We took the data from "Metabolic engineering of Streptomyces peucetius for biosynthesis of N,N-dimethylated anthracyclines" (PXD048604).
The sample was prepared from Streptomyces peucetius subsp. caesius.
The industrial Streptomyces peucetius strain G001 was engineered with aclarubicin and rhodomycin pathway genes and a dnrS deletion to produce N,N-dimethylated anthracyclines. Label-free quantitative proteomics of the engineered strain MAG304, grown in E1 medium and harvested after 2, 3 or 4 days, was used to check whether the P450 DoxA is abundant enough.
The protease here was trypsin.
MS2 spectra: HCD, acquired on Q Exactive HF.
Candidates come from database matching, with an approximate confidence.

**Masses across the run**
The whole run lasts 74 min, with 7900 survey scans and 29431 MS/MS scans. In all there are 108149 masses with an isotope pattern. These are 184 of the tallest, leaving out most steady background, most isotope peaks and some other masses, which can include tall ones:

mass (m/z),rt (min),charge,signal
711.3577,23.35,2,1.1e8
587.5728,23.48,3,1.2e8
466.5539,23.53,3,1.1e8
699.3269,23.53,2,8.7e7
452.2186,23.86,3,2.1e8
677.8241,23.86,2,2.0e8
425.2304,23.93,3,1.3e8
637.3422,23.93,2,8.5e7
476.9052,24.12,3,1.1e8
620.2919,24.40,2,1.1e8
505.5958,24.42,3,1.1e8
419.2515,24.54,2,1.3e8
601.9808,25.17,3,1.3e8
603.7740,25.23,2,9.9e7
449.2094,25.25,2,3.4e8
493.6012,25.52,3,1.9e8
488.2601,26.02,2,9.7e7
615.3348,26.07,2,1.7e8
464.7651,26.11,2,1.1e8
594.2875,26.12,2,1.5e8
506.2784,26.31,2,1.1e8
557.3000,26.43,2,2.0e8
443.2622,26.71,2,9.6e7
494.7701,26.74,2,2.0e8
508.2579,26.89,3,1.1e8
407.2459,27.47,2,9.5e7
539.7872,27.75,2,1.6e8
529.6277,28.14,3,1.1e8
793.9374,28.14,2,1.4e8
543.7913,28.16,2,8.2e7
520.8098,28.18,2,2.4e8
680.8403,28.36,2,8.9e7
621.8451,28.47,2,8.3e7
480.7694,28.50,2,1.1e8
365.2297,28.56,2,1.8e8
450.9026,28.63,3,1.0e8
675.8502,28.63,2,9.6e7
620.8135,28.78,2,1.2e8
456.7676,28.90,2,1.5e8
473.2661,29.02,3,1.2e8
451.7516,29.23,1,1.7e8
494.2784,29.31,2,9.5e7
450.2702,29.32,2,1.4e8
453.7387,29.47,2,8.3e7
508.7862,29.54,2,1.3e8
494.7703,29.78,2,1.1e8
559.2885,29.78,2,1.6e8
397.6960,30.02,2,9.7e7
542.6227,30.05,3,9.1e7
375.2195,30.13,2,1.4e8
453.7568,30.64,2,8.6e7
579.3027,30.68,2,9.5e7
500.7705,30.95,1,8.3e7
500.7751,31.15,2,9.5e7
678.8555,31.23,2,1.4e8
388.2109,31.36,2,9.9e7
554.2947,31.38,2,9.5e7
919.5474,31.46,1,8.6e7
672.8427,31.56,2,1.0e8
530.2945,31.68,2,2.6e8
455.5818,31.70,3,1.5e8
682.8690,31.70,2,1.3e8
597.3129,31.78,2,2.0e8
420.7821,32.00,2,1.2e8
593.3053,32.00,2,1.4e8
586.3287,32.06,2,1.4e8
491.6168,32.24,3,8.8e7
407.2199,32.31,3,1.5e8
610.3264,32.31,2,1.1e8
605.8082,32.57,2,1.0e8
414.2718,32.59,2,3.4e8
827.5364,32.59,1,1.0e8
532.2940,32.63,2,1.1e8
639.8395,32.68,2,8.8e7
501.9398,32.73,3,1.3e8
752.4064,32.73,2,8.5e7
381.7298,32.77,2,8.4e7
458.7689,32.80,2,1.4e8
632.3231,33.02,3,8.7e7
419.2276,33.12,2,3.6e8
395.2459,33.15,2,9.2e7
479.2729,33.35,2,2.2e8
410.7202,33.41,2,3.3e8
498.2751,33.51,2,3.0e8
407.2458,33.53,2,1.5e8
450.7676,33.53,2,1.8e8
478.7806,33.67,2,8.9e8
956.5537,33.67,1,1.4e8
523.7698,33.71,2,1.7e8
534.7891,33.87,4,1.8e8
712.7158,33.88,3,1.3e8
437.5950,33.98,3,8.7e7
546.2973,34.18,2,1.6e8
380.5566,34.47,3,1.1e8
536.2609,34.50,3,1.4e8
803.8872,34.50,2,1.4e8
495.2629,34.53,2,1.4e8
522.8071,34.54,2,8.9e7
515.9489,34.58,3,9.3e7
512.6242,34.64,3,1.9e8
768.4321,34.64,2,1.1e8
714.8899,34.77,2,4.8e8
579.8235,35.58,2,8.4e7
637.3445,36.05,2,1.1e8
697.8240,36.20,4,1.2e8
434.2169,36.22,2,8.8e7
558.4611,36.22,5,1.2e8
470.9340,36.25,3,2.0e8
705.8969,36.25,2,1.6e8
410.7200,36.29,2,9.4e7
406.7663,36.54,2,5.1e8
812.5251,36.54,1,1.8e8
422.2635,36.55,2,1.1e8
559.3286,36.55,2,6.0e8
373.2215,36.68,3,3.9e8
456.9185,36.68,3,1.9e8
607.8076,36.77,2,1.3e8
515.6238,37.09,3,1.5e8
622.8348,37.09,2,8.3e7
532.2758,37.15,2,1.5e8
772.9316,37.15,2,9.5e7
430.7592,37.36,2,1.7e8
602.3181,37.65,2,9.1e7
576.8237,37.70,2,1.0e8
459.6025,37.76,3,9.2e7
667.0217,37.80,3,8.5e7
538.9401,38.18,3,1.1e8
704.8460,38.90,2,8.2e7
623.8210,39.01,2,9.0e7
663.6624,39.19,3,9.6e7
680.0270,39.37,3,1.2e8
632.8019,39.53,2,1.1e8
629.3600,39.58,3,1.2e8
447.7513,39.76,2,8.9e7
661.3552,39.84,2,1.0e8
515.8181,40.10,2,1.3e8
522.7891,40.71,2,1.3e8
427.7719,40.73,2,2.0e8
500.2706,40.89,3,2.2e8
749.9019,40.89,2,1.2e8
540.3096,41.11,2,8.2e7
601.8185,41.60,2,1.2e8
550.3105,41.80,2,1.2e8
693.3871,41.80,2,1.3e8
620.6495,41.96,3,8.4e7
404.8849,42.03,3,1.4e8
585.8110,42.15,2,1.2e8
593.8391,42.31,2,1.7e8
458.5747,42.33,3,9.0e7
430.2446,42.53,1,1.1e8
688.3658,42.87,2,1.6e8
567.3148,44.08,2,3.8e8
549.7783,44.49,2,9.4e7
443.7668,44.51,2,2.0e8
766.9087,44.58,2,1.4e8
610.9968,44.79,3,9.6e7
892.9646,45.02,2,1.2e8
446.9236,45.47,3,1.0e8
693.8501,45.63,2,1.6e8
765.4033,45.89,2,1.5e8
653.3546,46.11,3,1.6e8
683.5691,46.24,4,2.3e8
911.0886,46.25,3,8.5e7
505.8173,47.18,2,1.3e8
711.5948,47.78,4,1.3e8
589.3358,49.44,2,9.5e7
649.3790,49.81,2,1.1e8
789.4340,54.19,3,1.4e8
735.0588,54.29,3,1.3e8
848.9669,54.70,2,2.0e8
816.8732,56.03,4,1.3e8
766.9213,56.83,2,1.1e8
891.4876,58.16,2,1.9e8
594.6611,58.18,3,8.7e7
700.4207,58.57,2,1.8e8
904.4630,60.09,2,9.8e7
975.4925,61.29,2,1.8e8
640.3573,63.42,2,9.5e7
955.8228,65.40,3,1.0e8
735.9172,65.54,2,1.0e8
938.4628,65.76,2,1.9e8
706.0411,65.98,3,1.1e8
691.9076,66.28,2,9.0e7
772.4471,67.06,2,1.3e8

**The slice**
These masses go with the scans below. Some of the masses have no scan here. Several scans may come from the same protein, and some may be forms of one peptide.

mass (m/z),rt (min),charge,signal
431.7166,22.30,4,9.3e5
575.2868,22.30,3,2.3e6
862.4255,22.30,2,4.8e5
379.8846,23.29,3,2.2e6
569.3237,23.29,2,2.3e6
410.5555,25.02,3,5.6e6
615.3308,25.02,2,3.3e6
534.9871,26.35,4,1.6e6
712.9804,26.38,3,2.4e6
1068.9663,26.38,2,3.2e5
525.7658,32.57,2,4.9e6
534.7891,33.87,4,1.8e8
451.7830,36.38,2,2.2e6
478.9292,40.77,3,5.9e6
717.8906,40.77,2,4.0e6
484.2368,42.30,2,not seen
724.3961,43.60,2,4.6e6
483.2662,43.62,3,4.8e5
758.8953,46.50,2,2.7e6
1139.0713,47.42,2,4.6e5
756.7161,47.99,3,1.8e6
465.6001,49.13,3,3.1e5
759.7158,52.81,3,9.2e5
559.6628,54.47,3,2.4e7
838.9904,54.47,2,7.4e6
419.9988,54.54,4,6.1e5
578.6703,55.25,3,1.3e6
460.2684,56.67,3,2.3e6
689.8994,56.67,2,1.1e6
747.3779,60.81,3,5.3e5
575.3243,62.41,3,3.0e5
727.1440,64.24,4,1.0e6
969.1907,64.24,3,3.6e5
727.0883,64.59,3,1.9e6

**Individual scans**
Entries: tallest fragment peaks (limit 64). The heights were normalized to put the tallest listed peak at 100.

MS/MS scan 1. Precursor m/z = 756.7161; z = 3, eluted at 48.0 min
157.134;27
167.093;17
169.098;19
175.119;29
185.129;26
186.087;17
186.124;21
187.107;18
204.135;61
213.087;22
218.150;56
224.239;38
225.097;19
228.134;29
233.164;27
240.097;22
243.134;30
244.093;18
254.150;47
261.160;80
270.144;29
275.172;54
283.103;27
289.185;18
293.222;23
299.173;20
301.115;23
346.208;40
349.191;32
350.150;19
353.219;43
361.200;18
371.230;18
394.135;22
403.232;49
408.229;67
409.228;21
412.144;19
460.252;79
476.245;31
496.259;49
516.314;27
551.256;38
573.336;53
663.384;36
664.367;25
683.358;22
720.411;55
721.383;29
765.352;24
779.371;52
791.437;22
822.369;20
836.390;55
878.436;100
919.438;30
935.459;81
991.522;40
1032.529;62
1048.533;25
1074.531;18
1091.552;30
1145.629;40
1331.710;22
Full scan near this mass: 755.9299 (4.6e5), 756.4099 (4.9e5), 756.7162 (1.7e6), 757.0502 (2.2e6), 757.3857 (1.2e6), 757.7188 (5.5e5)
Best hit: none found

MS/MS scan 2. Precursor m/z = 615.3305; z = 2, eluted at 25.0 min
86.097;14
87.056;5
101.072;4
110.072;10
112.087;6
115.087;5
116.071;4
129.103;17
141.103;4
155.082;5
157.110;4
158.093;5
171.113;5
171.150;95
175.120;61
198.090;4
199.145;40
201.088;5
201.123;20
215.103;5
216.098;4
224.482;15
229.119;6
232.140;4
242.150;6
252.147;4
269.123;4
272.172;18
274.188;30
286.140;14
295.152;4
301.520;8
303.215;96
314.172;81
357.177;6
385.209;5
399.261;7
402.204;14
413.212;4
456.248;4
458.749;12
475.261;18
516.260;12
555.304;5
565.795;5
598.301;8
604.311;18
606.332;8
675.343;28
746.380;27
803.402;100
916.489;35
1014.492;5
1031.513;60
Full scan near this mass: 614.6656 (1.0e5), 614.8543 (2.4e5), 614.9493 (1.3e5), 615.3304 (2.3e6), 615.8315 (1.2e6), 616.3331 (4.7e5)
Best hit: VVDLGAAEGDKR, probability 99%
From: TetR/AcrR family transcriptional regulator (OGH68_15580, A0ABY6IA82)
Interpreted peaks: 86.097 imm(L/I) | 112.087 imm(R-NH3) | 157.110 y1-H2O+ | 158.093 y1-NH3+ | 171.113 internal LG | 171.150 a2+ | 175.120 y1+ | 199.145 b2+ | 201.088 internal AE | 201.123 internal DL-CO | 215.103 internal VD | 229.119 internal DL | 242.150 internal LGA | 286.140 internal DLG | 303.215 y2+ | 314.172 b3+ | 357.177 internal DLGA | 385.209 internal VDLG | 402.204 y8++ | 458.749 y9++ | 475.261 y4+ | 516.260 y10++ | 565.795 y11++ | 604.311 y5+ | 675.343 y6+ | 746.380 y7+ | 803.402 y8+ | 916.489 y9+ | 1014.492 y10-NH3+ | 1031.513 y10+

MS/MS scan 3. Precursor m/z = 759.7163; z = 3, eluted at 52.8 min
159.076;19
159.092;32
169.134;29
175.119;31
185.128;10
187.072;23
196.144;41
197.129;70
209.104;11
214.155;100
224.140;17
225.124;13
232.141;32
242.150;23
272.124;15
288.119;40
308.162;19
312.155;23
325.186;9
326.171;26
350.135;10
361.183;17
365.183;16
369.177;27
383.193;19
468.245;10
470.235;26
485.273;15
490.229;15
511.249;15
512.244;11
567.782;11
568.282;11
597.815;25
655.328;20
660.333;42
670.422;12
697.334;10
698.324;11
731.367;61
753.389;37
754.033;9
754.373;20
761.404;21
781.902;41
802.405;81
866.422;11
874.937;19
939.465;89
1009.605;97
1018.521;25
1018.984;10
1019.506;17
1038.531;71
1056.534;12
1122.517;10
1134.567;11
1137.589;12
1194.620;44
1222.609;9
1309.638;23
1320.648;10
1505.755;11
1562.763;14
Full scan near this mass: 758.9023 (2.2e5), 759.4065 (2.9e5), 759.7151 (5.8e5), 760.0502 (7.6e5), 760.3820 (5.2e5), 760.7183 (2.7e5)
Best hit: QITGEWGPVN(+0.98)GVVHAAGIEEGR, probability 99%
Interpreted peaks: 159.076 internal TG | 159.092 imm(W) | 169.134 internal PV-CO | 175.119 y1+ | 187.072 internal GE | 197.129 internal PV | 209.104 internal HA | 214.155 a2+ | 224.140 b2-H2O+ | 225.124 b2-NH3+ | 232.141 y2+ | 242.150 b2+ | 272.124 internal VN(+0.98)G | 288.119 internal TGE | 312.155 internal PVN(+0.98) | 325.186 b3-H2O+ | 326.171 b3-NH3+ | 361.183 y3+ | 369.177 internal GPVN(+0.98) | 383.193 b4-NH3+ | 468.245 internal PVN(+0.98)GV | 470.235 y9++ | 490.229 y4+ | 511.249 b5-H2O+ | 597.815 y12++ | 655.328 y13++ | 660.333 y6+ | 697.334 b6-H2O+ | 731.367 y7+ | 753.389 y15++ | 754.033 prec-NH3+++ | 754.373 prec-NH3+++ isotope | 781.902 y16++ | 802.405 y8+ | 866.422 y17-NH3++ | 874.937 y17++ | 939.465 y9+ | 1038.531 y10+ | 1122.517 b11-H2O+ | 1137.589 y11+ | 1194.620 y12+ | 1309.638 y13+ | 1320.648 b13-H2O+ | 1505.755 y15+

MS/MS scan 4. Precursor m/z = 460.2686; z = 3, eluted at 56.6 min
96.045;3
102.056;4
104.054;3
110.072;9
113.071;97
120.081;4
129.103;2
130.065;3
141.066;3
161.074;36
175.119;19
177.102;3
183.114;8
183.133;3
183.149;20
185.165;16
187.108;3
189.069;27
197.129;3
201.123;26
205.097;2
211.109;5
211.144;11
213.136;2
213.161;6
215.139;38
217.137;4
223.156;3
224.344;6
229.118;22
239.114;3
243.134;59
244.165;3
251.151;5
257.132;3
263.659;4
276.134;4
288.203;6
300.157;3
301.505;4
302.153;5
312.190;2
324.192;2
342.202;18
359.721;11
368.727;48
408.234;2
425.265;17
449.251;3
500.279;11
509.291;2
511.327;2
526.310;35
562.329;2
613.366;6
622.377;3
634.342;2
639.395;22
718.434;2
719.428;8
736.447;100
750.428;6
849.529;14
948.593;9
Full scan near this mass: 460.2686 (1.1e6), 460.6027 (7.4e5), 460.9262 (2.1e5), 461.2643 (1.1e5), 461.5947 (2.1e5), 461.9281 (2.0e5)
Best hit: GMLEVLPLTHIR, probability 99%
From: PhoH family protein (OGH68_23550, A0ABY6IBA5)
Interpreted peaks: 102.056 imm(E) | 104.054 imm(M) | 110.072 imm(H) | 161.074 a2+ | 175.119 y1+ | 183.149 internal LP-CO | 185.165 internal VL-CO | 189.069 b2+ | 197.129 internal LT-H2O | 201.123 internal EV-CO | 211.109 internal EV-H2O | 211.144 internal LP | 213.136 y3++ | 213.161 internal VL | 215.139 internal LT | 223.156 internal HI-CO | 229.118 internal EV | 239.114 internal TH | 243.134 internal LE | 251.151 internal HI | 263.659 y4++ | 288.203 y2+ | 302.153 b3+ | 312.190 internal PLT | 324.192 internal LEV-H2O | 342.202 internal LEV | 359.721 y6-H2O++ | 368.727 y6++ | 408.234 y3-NH3+ | 425.265 y3+ | 449.251 internal PLTH | 526.310 y4+ | 639.395 y5+ | 718.434 y6-H2O+ | 719.428 y6-NH3+ | 736.447 y6+ | 849.529 y7+ | 948.593 y8+

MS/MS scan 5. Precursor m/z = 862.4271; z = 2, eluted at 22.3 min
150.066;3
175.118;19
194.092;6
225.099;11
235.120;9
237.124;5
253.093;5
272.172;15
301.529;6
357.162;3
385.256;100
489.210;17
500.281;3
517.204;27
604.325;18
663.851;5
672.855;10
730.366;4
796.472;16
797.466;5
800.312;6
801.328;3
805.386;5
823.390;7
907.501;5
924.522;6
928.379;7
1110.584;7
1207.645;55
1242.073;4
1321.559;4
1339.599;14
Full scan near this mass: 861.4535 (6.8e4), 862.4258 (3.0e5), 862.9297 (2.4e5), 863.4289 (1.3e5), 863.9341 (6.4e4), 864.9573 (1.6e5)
Best hit: TYDHPGEQPAKDPIR, probability 99%
Interpreted peaks: 175.118 y1+ | 225.099 internal DH-CO | 235.120 internal HP | 237.124 a2+ | 253.093 internal DH | 385.256 y3+ | 489.210 a4+ | 500.281 y4+ | 517.204 b4+ | 604.325 y11++ | 663.851 y12-H2O++ | 672.855 y12++ | 730.366 y13++ | 796.472 y7+ | 800.312 b7+ | 907.501 y8-NH3+ | 924.522 y8+ | 928.379 b8+ | 1110.584 y10+ | 1207.645 y11+ | 1321.559 b12-H2O+ | 1339.599 b12+

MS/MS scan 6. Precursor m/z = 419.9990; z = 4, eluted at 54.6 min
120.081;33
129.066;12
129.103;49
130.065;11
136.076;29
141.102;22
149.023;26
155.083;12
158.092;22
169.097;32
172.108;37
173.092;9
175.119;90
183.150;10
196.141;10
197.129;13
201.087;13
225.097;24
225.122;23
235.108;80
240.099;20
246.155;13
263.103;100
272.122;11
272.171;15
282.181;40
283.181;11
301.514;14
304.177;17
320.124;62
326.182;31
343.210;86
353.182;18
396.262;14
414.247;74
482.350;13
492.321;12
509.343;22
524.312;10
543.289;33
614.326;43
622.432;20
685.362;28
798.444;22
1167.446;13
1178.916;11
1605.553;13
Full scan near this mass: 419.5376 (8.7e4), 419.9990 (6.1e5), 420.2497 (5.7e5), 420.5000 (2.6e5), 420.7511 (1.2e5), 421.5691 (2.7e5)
Best hit: KVPALIEQLAAEAPAR, probability 99%
Interpreted peaks: 141.102 internal PA-CO | 158.092 y1-NH3+ | 169.097 internal PA | 172.108 y3++ | 173.092 internal AE-CO | 175.119 y1+ | 197.129 internal VP | 201.087 internal AE | 246.155 y2+ | 272.122 internal AAE | 282.181 internal PAL | 326.182 y3-NH3+ | 343.210 y3+ | 396.262 b4+ | 414.247 y4+ | 492.321 b5-NH3+ | 509.343 b5+ | 524.312 internal PALIE | 543.289 y5+ | 614.326 y6+ | 622.432 b6+ | 685.362 y7+ | 798.444 y8+

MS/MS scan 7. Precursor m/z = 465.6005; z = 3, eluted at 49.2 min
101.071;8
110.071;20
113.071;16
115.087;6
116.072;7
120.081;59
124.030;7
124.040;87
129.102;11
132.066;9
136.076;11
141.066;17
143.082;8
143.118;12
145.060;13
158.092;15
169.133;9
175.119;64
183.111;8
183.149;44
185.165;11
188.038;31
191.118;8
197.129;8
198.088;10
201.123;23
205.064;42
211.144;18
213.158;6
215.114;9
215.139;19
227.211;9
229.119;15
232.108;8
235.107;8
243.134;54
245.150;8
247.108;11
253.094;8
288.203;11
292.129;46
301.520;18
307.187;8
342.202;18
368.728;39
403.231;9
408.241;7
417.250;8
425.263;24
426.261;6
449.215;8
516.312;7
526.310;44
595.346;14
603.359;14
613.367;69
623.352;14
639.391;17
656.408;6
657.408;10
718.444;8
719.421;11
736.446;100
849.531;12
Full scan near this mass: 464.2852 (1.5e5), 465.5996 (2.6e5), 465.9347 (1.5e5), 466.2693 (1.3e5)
Against scan 4, the neutral mass is about 16.00 Da heavier. Shared peaks include scan 4's y1+, y2+, y3+, y4+, y5+, y6+, y6++ and y7+. Shifted by that mass: scan 4's b2+ to 205.064.
Best hit: GM(+15.99)LEVLPLTHIR, probability 99%
From: PhoH family protein (OGH68_23550, A0ABY6IBA5)
Interpreted peaks: 110.071 imm(H) | 141.066 b2-CH4SO+ | 158.092 y1-NH3+ | 175.119 y1+ | 205.064 b2+ | 288.203 y2+ | 342.202 internal LEV | 368.728 y6++ | 425.263 y3+ | 526.310 y4+ | 595.346 b6-CH4SO+ | 639.391 y5+ | 719.421 y6-NH3+ | 736.446 y6+ | 849.531 y7+

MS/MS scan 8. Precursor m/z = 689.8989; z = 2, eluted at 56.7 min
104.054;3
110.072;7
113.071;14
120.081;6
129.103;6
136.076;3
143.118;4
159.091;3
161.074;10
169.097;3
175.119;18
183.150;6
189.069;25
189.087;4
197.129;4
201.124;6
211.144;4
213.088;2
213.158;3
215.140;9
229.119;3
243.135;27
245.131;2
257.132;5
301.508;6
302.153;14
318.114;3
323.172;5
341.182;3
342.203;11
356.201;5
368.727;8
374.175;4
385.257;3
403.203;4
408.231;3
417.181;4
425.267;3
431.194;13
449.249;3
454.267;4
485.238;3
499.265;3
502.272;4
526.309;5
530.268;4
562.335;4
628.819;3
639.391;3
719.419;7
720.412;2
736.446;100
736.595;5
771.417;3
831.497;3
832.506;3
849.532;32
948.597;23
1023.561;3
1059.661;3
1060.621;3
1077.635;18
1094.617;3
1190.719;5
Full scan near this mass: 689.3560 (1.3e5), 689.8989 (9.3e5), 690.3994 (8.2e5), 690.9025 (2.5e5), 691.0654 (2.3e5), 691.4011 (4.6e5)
The same neutral mass as scan 4, at another charge and at about the same time. Shared peaks include scan 4's y1+, y3+, y4+, y5+, y6+, y6++, y7+ and y8+.
Best hit: GMLEVLPLTHIR, probability 99%
From: PhoH family protein (OGH68_23550, A0ABY6IBA5)
Interpreted peaks: 104.054 imm(M) | 110.072 imm(H) | 161.074 a2+ | 175.119 y1+ | 183.150 internal LP-CO | 189.069 b2+ | 197.129 internal LT-H2O | 201.124 internal EV-CO | 211.144 internal LP | 213.158 internal VL | 215.140 internal LT | 229.119 internal EV | 243.135 internal LE | 245.131 internal ML | 302.153 b3+ | 342.203 internal LEV | 368.727 y6++ | 374.175 internal MLE | 403.203 a4+ | 408.231 y3-NH3+ | 425.267 y3+ | 431.194 b4+ | 449.249 internal PLTH | 502.272 a5+ | 526.309 y4+ | 530.268 b5+ | 562.335 internal PLTHI | 639.391 y5+ | 719.419 y6-NH3+ | 736.446 y6+ | 832.506 y7-NH3+ | 849.532 y7+ | 948.597 y8+ | 1060.621 y9-NH3+ | 1077.635 y9+ | 1190.719 y10+

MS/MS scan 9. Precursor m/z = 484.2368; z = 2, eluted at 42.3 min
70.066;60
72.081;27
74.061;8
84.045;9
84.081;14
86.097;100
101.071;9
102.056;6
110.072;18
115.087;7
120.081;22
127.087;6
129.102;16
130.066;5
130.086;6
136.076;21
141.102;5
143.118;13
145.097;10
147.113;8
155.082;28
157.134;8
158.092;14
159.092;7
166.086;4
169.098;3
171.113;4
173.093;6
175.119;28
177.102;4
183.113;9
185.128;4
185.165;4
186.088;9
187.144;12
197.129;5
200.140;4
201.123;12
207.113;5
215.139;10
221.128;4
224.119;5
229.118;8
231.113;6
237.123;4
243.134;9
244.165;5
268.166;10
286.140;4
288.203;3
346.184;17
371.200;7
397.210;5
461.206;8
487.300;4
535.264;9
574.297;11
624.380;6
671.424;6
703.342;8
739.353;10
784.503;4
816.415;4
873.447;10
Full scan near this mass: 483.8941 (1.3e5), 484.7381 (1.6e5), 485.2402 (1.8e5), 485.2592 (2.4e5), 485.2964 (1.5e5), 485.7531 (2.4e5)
Best hit: LDGFSSWR, probability 95%
From: Protein kinase family protein (OGH68_18570, A0ABY6I8F3)
Interpreted peaks: 86.097 imm(L/I) | 120.081 imm(F) | 158.092 y1-NH3+ | 159.092 imm(W) | 175.119 y1+ | 201.123 a2+ | 229.118 b2+ | 286.140 b3+ | 535.264 y4+ | 739.353 y6+

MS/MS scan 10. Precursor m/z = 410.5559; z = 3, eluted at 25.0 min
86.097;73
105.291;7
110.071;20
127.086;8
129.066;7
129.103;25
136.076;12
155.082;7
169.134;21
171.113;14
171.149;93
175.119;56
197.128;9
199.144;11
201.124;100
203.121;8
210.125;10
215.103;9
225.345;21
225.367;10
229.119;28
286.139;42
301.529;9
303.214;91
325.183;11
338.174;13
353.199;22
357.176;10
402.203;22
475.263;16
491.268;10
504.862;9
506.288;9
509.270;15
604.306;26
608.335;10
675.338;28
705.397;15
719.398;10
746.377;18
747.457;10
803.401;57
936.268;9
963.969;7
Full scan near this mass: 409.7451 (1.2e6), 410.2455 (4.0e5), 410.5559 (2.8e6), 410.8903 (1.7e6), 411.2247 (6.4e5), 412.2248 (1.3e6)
Same neutral mass as scan 2, at another charge and at about the same time. The peaks in common include that scan's y1+, y2+, y4+, y5+, y6+, y7+, y8+ and y8++.
Best hit: VVDLGAAEGDKR, probability 99%
From: TetR/AcrR family transcriptional regulator (OGH68_15580, A0ABY6IA82)
Interpreted peaks: 86.097 imm(L/I) | 129.066 internal GA | 171.113 internal LG | 171.149 a2+ | 175.119 y1+ | 199.144 b2+ | 201.124 internal DL-CO | 215.103 internal VD | 229.119 internal DL | 286.139 internal DLG | 303.214 y2+ | 338.174 y6++ | 357.176 internal DLGA | 402.203 y8++ | 475.263 y4+ | 604.306 y5+ | 608.335 b7-H2O+ | 675.338 y6+ | 746.377 y7+ | 803.401 y8+

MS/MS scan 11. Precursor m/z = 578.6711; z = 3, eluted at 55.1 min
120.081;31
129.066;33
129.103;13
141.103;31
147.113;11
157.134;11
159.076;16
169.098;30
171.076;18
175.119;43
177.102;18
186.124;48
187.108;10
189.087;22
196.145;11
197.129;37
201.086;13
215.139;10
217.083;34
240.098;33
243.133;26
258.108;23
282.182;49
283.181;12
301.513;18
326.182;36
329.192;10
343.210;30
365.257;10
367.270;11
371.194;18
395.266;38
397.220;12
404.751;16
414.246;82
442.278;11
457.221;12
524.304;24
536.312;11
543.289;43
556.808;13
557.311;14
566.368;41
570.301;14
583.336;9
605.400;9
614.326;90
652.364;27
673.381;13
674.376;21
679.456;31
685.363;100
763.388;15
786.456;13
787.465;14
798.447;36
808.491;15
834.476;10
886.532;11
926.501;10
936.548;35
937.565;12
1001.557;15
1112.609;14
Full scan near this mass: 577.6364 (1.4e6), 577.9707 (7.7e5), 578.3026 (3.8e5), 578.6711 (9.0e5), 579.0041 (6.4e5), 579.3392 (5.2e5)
Best hit: (+57.02)-KVPALIEQLAAEAPAR, probability 45%; alternatively K(+57.02)VPALIEQLAAEAPAR, probability 45%
Positional isomers that this scan does not fully resolve.
Interpreted peaks for the leading candidate: 141.103 internal PA-CO | 169.098 internal PA | 175.119 y1+ | 186.124 b1+ | 197.129 internal VP | 201.086 internal AE | 215.139 internal IE-CO | 240.098 internal EQ-H2O | 243.133 internal IE | 258.108 internal EQ | 282.182 internal PAL | 326.182 y3-NH3+ | 343.210 y3+ | 371.194 internal IEQ | 395.266 internal PALI | 397.220 y4-NH3+ | 404.751 b7++ | 414.246 y4+ | 543.289 y5+ | 566.368 b5+ | 614.326 y6+ | 652.364 b12-NH3++ | 679.456 b6+ | 685.363 y7+ | 798.447 y8+ | 808.491 b7+ | 926.501 y9+ | 936.548 b8+

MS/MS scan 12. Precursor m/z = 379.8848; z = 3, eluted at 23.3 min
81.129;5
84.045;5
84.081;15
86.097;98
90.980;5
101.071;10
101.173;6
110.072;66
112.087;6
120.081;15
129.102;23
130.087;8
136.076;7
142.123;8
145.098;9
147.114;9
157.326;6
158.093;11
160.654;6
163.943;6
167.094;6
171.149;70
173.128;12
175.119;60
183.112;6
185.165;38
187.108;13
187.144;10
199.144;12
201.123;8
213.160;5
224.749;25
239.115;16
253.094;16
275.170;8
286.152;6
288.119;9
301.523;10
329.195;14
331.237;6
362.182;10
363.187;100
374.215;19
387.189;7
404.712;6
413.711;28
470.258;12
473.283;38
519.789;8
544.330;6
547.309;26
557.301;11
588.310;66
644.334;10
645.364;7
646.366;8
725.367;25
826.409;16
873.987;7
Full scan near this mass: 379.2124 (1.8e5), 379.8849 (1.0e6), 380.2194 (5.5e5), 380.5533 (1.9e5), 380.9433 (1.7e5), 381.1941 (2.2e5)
Best hit: VVLTHDVAQR, probability 99%
From: PhoH family protein (OGH68_23550, A0ABY6IBA5)
Interpreted peaks: 84.045 imm(Q-NH3) | 86.097 imm(L/I) | 101.071 imm(Q) | 110.072 imm(H) | 112.087 imm(R-NH3) | 158.093 y1-NH3+ | 171.149 a2+ | 175.119 y1+ | 185.165 internal VL-CO | 199.144 b2+ | 213.160 internal VL | 239.115 internal TH | 253.094 internal HD | 286.152 y2-NH3+ | 363.187 y6++ | 374.215 y3+ | 413.711 y7++ | 470.258 y8++ | 473.283 y4+ | 519.789 y9++ | 588.310 y5+ | 725.367 y6+

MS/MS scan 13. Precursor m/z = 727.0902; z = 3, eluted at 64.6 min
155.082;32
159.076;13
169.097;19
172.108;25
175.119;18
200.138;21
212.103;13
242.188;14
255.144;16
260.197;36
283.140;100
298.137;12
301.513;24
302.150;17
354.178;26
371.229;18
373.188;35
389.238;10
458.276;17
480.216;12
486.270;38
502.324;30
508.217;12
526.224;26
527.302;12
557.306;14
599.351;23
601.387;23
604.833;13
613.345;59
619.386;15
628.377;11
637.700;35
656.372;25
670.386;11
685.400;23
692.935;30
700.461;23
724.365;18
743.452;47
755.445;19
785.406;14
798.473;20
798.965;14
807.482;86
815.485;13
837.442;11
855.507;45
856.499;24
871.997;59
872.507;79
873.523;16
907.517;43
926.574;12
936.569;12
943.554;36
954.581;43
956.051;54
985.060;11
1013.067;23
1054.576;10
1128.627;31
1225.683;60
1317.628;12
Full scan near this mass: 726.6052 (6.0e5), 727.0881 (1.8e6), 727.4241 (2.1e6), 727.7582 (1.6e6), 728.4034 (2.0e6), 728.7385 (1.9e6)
Best hit: KAPGFALLGVPGQAGDVVLELK, probability 99%
From: GTPase Obg (obgE, A0ABY6I544)
Interpreted peaks: 169.097 b4-NH3++ | 200.138 b2+ | 242.188 y2-H2O+ | 260.197 y2+ | 283.140 internal PGQ | 302.150 internal PGF | 354.178 internal PGQA | 371.229 y3-H2O+ | 373.188 internal APGF | 389.238 y3+ | 486.270 internal PGFAL | 502.324 y4+ | 526.224 internal PGQAGD | 527.302 y10-H2O++ | 599.351 internal PGFALL | 601.387 y5+ | 604.833 y12-NH3++ | 613.345 y12++ | 685.400 b7+ | 700.461 y6+ | 798.473 b8+ | 815.485 y7+ | 855.507 b9+ | 872.507 y8+ | 936.569 b10-H2O+ | 943.554 y9+ | 954.581 b10+ | 1054.576 y10-NH3+ | 1128.627 y11+ | 1225.683 y12+

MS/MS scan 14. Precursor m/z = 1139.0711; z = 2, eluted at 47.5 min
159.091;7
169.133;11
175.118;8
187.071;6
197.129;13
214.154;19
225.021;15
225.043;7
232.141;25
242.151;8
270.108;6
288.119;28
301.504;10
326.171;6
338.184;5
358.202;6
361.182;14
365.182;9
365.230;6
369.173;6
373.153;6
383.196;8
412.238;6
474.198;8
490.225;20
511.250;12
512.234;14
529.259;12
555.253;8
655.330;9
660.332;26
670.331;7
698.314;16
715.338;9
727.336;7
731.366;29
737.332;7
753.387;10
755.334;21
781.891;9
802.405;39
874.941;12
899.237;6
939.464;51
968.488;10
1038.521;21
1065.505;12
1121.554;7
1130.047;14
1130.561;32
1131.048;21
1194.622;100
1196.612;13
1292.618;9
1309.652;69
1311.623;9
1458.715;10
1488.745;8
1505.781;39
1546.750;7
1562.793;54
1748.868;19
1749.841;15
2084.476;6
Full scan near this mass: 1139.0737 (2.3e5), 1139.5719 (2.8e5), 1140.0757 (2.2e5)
The same neutral mass as scan 3, in a different charge state, but 5 min earlier. Recurring here: scan 3's y10+, y12+, y13+, y13++, y15+, y15++, y16++ and y17++.
Best hit: QITGEWGPVN(+0.98)GVVHAAGIEEGR, probability 99%
Interpreted peaks: 159.091 imm(W) | 169.133 internal PV-CO | 175.118 y1+ | 187.071 internal GE | 197.129 internal PV | 214.154 a2+ | 232.141 y2+ | 242.151 b2+ | 270.108 internal TGE-H2O | 288.119 internal TGE | 326.171 b3-NH3+ | 361.182 y3+ | 373.153 internal GEW | 383.196 b4-NH3+ | 474.198 internal TGEW | 490.225 y4+ | 511.250 b5-H2O+ | 512.234 b5-NH3+ | 529.259 b5+ | 655.330 y13++ | 660.332 y6+ | 698.314 b6-NH3+ | 715.338 b6+ | 731.366 y7+ | 753.387 y15++ | 755.334 b7-NH3+ | 781.891 y16++ | 802.405 y8+ | 874.941 y17++ | 939.464 y9+ | 968.488 b9+ | 1038.521 y10+ | 1065.505 b10-H2O+ | 1130.047 prec-H2O++ | 1130.561 prec-NH3++ | 1194.622 y12+ | 1292.618 y13-NH3+ | 1309.652 y13+ | 1458.715 b14-NH3+ | 1488.745 y15-NH3+ | 1505.781 y15+ | 1546.750 b15+ | 1562.793 y16+ | 1748.868 y17+

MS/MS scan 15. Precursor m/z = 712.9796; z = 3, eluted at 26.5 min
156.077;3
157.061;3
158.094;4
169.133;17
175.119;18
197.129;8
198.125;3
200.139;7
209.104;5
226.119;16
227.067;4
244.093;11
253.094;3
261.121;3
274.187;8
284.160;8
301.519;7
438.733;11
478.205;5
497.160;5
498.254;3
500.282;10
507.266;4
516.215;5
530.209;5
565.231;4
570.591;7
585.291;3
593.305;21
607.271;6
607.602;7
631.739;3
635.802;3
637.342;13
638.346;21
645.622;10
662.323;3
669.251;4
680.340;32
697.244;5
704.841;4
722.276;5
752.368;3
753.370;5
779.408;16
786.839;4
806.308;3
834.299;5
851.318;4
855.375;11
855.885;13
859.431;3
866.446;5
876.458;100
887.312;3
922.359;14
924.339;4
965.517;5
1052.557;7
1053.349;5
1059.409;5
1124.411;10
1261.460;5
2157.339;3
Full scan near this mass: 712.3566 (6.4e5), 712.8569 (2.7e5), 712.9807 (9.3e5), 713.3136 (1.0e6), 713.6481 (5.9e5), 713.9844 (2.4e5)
Best hit: SDPQHDEDEAHPVSPSFSR, probability 99%
Interpreted peaks: 158.094 y1-NH3+ | 169.133 internal PV-CO | 175.119 y1+ | 197.129 internal PV | 198.125 internal PQ-CO | 209.104 internal AH | 226.119 internal PQ | 253.094 internal HD | 284.160 internal PVS | 438.733 y8++ | 478.205 internal DPQH | 497.160 internal HDED | 498.254 y9-H2O++ | 507.266 y9++ | 565.231 b5+ | 593.305 y5+ | 645.622 y17+++ | 662.323 y6-H2O+ | 680.340 y6+ | 722.276 internal PQHDED | 779.408 y7+ | 786.839 y14++ | 855.375 y15++ | 859.431 y8-NH3+ | 876.458 y8+ | 924.339 b8+ | 1124.411 b10+ | 1261.460 b11+

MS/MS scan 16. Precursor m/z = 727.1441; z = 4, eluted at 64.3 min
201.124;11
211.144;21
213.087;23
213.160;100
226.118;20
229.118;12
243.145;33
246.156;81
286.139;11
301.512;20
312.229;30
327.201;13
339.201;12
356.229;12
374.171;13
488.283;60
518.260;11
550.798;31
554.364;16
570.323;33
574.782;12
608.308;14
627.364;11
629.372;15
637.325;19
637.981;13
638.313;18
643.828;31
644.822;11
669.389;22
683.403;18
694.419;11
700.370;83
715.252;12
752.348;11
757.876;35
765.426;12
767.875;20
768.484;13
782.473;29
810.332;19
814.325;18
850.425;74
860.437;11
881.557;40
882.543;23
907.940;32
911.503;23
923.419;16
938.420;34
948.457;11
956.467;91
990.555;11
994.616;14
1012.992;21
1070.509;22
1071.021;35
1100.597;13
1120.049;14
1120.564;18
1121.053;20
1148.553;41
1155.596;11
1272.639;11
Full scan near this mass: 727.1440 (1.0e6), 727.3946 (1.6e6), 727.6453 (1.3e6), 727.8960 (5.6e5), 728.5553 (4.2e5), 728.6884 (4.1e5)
Best hit: IVVLNKVDIPDGQDLADMIRPDLEAR, probability 99%
From: GTPase Obg (obgE, A0ABY6I544)
Interpreted peaks: 201.124 internal DI-CO | 211.144 internal IP | 213.087 internal PD | 213.160 b2+ | 229.118 internal DI | 243.145 internal NK | 246.156 y2+ | 312.229 b3+ | 327.201 internal VLN | 356.229 internal LNK | 488.283 y4+ | 550.798 y9++ | 608.308 y10++ | 637.981 y17+++ | 638.313 y17+++ isotope | 643.828 y11++ | 700.370 y6+ | 757.876 y13++ | 850.425 y15++ | 881.557 b8+ | 907.940 y16++ | 956.467 y17++ | 994.616 b9+ | 1012.992 y18++ | 1070.509 y19++ | 1100.597 y9+ | 1120.049 y20++

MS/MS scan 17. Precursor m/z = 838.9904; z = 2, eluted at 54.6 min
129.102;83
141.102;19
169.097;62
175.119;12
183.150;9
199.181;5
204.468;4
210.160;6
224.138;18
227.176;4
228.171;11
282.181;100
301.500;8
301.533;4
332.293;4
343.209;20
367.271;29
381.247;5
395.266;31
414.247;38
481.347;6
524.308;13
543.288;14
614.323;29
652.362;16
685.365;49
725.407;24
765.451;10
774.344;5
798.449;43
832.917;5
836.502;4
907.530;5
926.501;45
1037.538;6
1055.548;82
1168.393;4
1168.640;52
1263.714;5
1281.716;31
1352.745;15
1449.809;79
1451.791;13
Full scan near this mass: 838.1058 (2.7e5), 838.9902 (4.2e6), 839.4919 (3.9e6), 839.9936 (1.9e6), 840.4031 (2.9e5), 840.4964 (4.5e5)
Same neutral mass as scan 6, at another charge and at about the same time. Shared peaks include that scan's y1+, y3+, y4+, y5+, y6+, y7+ and y8+.
Best hit: KVPALIEQLAAEAPAR, probability 99%
Interpreted peaks: 141.102 internal PA-CO | 169.097 internal PA | 175.119 y1+ | 199.181 internal LI-CO | 210.160 b2-H2O+ | 227.176 internal LI | 228.171 b2+ | 282.181 internal PAL | 343.209 y3+ | 381.247 internal VPAL | 395.266 internal PALI | 414.247 y4+ | 524.308 internal PALIE | 543.288 y5+ | 614.323 y6+ | 652.362 internal PALIEQ | 685.365 y7+ | 725.407 y14++ | 798.449 y8+ | 926.501 y9+ | 1037.538 y10-H2O+ | 1055.548 y10+ | 1168.640 y11+ | 1281.716 y12+ | 1352.745 y13+ | 1449.809 y14+

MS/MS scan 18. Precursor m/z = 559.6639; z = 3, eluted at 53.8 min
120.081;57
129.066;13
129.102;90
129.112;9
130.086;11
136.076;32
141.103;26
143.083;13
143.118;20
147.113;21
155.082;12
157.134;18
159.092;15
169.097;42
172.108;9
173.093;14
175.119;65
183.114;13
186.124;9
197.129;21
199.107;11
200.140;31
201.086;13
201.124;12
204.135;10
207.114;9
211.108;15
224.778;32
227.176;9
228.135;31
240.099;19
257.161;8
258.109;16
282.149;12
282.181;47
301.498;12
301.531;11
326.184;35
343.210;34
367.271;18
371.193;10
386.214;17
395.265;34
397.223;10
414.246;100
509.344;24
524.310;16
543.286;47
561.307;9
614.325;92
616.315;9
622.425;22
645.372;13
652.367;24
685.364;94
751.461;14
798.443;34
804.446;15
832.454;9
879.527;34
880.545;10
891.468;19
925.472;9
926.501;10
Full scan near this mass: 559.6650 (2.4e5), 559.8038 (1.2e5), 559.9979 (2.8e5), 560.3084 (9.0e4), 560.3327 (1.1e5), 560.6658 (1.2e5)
Same neutral mass as scan 6, at another charge. Shared peaks include scan 6's y1+, y3+, y3++, y4+, y5+, y6+, y7+ and y8+.
Best hit: KVPALIEQLAAEAPAR, probability 99%
Interpreted peaks: 129.112 imm(R) | 172.108 y3++ | 175.119 y1+ | 282.181 internal PAL | 326.184 y3-NH3+ | 343.210 y3+ | 371.193 internal IEQ | 395.265 internal PALI | 397.223 y4-NH3+ | 414.246 y4+ | 509.344 b5+ | 524.310 internal PALIE | 543.286 y5+ | 614.325 y6+ | 622.425 b6+ | 652.367 internal PALIEQ | 685.364 y7+ | 751.461 b7+ | 798.443 y8+ | 879.527 b8+ | 926.501 y9+

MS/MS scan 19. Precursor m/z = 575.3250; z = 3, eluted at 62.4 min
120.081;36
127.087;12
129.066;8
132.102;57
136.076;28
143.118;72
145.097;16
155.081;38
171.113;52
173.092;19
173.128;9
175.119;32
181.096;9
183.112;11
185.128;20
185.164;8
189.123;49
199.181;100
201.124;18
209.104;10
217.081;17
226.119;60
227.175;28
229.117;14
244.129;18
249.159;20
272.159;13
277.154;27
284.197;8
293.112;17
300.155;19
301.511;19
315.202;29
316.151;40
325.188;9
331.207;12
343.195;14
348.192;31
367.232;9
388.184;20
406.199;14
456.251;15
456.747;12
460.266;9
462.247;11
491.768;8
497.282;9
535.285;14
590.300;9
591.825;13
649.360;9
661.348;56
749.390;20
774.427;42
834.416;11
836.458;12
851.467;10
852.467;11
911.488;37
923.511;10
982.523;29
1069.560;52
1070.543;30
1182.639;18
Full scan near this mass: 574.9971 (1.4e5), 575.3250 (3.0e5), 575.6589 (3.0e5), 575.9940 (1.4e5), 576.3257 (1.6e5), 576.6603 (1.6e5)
Best hit: LLSDILSAHLAQMGVR, probability 99%
From: Magnesium transport protein CorA (corA, A0ABY6I2P3)
Interpreted peaks: 175.119 y1+ | 199.181 a2+ | 227.175 b2+ | 272.159 internal LSA | 316.151 internal LSD | 331.207 y3+ | 456.251 y8++ | 462.247 y4+ | 491.768 y9++ | 535.285 y10++ | 590.300 y5+ | 591.825 y11++ | 661.348 y6+ | 749.390 y14++ | 774.427 y7+ | 911.488 y8+ | 982.523 y9+ | 1069.560 y10+ | 1182.639 y11+

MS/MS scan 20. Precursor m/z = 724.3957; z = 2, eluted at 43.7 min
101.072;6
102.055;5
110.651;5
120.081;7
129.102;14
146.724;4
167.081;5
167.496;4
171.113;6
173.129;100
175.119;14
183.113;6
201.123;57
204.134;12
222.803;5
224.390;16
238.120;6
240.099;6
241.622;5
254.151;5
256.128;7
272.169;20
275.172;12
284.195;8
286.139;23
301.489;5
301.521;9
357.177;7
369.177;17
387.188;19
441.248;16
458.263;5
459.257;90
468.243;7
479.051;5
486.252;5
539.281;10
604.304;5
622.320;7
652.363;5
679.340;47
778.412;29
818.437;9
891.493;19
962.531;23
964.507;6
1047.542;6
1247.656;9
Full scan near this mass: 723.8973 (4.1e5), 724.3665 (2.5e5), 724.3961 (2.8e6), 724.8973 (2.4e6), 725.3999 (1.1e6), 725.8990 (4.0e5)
Best hit: TVADVALVGYPSAGK, probability 99%
From: GTPase Obg (obgE, A0ABY6I544)
Interpreted peaks: 129.102 y1-H2O+ | 171.113 internal VA | 173.129 a2+ | 183.113 b2-H2O+ | 201.123 b2+ | 204.134 y2+ | 238.120 internal PSA-H2O | 254.151 b3-H2O+ | 256.128 internal PSA | 275.172 y3+ | 284.195 internal VAL | 286.139 internal VAD | 357.177 internal ADVA | 369.177 b4-H2O+ | 387.188 b4+ | 441.248 y5-H2O+ | 458.263 a5+ | 459.257 y5+ | 468.243 b5-H2O+ | 486.252 b5+ | 539.281 b6-H2O+ | 604.304 y6-H2O+ | 622.320 y6+ | 652.363 b7-H2O+ | 679.340 y7+ | 778.412 y8+ | 891.493 y9+ | 962.531 y10+ | 1247.656 y13+

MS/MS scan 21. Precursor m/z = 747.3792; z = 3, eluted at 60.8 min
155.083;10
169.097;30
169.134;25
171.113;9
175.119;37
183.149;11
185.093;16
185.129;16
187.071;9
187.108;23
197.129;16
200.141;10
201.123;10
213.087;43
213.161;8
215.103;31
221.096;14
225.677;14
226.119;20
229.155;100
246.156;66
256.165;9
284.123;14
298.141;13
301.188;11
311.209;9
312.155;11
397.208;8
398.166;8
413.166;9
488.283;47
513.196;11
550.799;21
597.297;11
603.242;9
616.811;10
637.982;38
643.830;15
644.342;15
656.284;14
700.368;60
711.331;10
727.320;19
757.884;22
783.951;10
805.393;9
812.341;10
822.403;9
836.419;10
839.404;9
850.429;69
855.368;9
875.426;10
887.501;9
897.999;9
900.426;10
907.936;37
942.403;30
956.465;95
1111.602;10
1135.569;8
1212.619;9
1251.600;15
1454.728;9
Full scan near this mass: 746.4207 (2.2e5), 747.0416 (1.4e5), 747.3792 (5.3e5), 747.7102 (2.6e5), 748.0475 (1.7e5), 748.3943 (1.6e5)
Best hit: VDIPDGQDLADMIRPDLEAR isolated at M+1, probability 90%
From: GTPase Obg (obgE, A0ABY6I544)
Interpreted peaks: 175.119 y1+ | 185.093 internal PD-CO | 185.129 internal LA | 187.071 internal AD | 187.108 a2+ | 213.087 internal PD | 215.103 b2+ | 246.156 y2+ | 398.166 internal PDGQ | 488.283 y4+ | 513.196 internal PDGQD | 550.799 y9++ | 637.982 y17+++ | 643.830 y11++ | 700.368 y6+ | 757.884 y13++ | 850.429 y15++ | 907.936 y16++ | 956.465 y17++

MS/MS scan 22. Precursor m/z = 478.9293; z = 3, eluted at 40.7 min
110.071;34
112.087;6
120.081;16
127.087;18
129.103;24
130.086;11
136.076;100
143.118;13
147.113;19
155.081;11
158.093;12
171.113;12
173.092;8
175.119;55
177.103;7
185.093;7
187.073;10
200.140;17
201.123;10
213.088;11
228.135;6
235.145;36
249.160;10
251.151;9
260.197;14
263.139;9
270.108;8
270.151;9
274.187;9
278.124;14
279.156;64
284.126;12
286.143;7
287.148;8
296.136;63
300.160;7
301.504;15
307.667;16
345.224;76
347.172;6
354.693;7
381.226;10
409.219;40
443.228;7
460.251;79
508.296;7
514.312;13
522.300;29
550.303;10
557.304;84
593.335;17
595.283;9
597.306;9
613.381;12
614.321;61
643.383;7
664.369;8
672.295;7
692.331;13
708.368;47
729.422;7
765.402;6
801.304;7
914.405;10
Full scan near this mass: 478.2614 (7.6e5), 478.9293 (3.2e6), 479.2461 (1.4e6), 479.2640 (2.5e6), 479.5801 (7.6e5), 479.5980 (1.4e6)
Best hit: ASHILADLGPDAVR, probability 99%
Interpreted peaks: 110.071 imm(H) | 112.087 imm(R-NH3) | 127.087 internal GP-CO | 143.118 internal LG-CO | 155.081 internal GP | 158.093 y1-NH3+ | 171.113 internal LG | 175.119 y1+ | 185.093 internal PD-CO | 187.073 internal AD | 213.088 internal PD | 251.151 internal HI | 270.108 internal GPD | 270.151 y5-H2O++ | 274.187 y2+ | 278.124 b3-H2O+ | 279.156 y5++ | 284.126 internal PDA | 296.136 b3+ | 307.667 y6++ | 345.224 y3+ | 381.226 a4+ | 409.219 b4+ | 443.228 y4-NH3+ | 460.251 y4+ | 522.300 b5+ | 557.304 y5+ | 593.335 b6+ | 614.321 y6+ | 708.368 b7+

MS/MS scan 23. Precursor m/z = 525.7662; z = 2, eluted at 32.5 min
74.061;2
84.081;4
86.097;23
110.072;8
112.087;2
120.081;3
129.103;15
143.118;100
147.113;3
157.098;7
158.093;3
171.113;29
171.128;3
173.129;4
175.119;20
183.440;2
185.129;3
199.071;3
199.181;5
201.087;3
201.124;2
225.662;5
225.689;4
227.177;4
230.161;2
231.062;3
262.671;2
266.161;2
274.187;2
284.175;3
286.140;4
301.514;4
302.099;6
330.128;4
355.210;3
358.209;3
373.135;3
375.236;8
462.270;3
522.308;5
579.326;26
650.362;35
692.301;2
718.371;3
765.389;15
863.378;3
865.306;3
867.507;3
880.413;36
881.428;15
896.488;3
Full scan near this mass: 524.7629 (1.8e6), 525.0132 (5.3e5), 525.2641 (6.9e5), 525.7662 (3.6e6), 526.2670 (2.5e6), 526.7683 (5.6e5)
Best hit: AVDDAGFTVR, probability 99%
From: GTPase Obg (obgE, A0ABY6I544)
Interpreted peaks: 74.061 imm(T) | 112.087 imm(R-NH3) | 120.081 imm(F) | 143.118 a2+ | 158.093 y1-NH3+ | 171.113 b2+ | 173.129 internal TV-CO | 175.119 y1+ | 201.124 internal TV | 231.062 internal DD | 274.187 y2+ | 286.140 b3+ | 302.099 internal DDA | 330.128 internal VDD | 358.209 y3-NH3+ | 375.236 y3+ | 522.308 y4+ | 579.326 y5+ | 650.362 y6+ | 765.389 y7+ | 880.413 y8+

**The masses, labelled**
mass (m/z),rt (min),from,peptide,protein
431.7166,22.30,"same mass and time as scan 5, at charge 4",TYDHPGEQPAKDPIR,-
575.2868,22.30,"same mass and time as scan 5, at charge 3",TYDHPGEQPAKDPIR,-
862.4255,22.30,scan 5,TYDHPGEQPAKDPIR,-
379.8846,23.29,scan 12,VVLTHDVAQR,PhoH family protein (A0ABY6IBA5)
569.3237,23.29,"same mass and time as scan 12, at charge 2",VVLTHDVAQR,PhoH family protein (A0ABY6IBA5)
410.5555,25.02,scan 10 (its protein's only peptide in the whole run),VVDLGAAEGDKR,TetR/AcrR family transcriptional regulator (A0ABY6IA82) (rests on one peptide)
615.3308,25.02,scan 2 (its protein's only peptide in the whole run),VVDLGAAEGDKR,TetR/AcrR family transcriptional regulator (A0ABY6IA82) (rests on one peptide)
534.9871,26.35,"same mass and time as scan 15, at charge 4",SDPQHDEDEAHPVSPSFSR,-
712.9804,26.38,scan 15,SDPQHDEDEAHPVSPSFSR,-
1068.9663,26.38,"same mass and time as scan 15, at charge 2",SDPQHDEDEAHPVSPSFSR,-
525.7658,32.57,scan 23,AVDDAGFTVR,obgE
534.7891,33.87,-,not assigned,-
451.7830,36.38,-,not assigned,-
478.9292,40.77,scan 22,ASHILADLGPDAVR,-
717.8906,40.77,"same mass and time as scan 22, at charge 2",ASHILADLGPDAVR,-
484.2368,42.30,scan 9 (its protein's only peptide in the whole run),LDGFSSWR,Protein kinase family protein (A0ABY6I8F3) (rests on one peptide)
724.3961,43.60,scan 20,TVADVALVGYPSAGK,obgE
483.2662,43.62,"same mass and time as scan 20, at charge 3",TVADVALVGYPSAGK,obgE
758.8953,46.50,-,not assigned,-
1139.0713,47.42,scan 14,QITGEWGPVN(+0.98)GVVHAAGIEEGR,-
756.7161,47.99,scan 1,not assigned,-
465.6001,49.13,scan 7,GM(+15.99)LEVLPLTHIR,PhoH family protein (A0ABY6IBA5)
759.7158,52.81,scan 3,QITGEWGPVN(+0.98)GVVHAAGIEEGR,-
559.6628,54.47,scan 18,KVPALIEQLAAEAPAR,-
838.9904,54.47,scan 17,KVPALIEQLAAEAPAR,-
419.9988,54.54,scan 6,KVPALIEQLAAEAPAR,-
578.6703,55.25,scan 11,(+57.02)-KVPALIEQLAAEAPAR (site uncertain),-
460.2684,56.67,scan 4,GMLEVLPLTHIR,PhoH family protein (A0ABY6IBA5)
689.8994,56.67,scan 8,GMLEVLPLTHIR,PhoH family protein (A0ABY6IBA5)
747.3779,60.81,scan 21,VDIPDGQDLADMIRPDLEAR isolated at M+1,obgE
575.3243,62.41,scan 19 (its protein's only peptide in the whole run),LLSDILSAHLAQMGVR,corA (rests on one peptide)
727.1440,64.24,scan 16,IVVLNKVDIPDGQDLADMIRPDLEAR,obgE
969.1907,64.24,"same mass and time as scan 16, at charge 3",IVVLNKVDIPDGQDLADMIRPDLEAR,obgE
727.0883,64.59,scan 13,KAPGFALLGVPGQAGDVVLELK,obgE

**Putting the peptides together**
- Scans 4, 7, 8 and 12: 2 peptides of PhoH family protein (OGH68_23550, A0ABY6IBA5). These scans cover residues 335-346 and 381-390 of its 440 residues.
- Scans 13, 16, 20, 21 and 23: 5 peptides of GTPase Obg (obgE, A0ABY6I544). These scans cover residues 136-172, 278-303 and 350-359 of its 478 residues.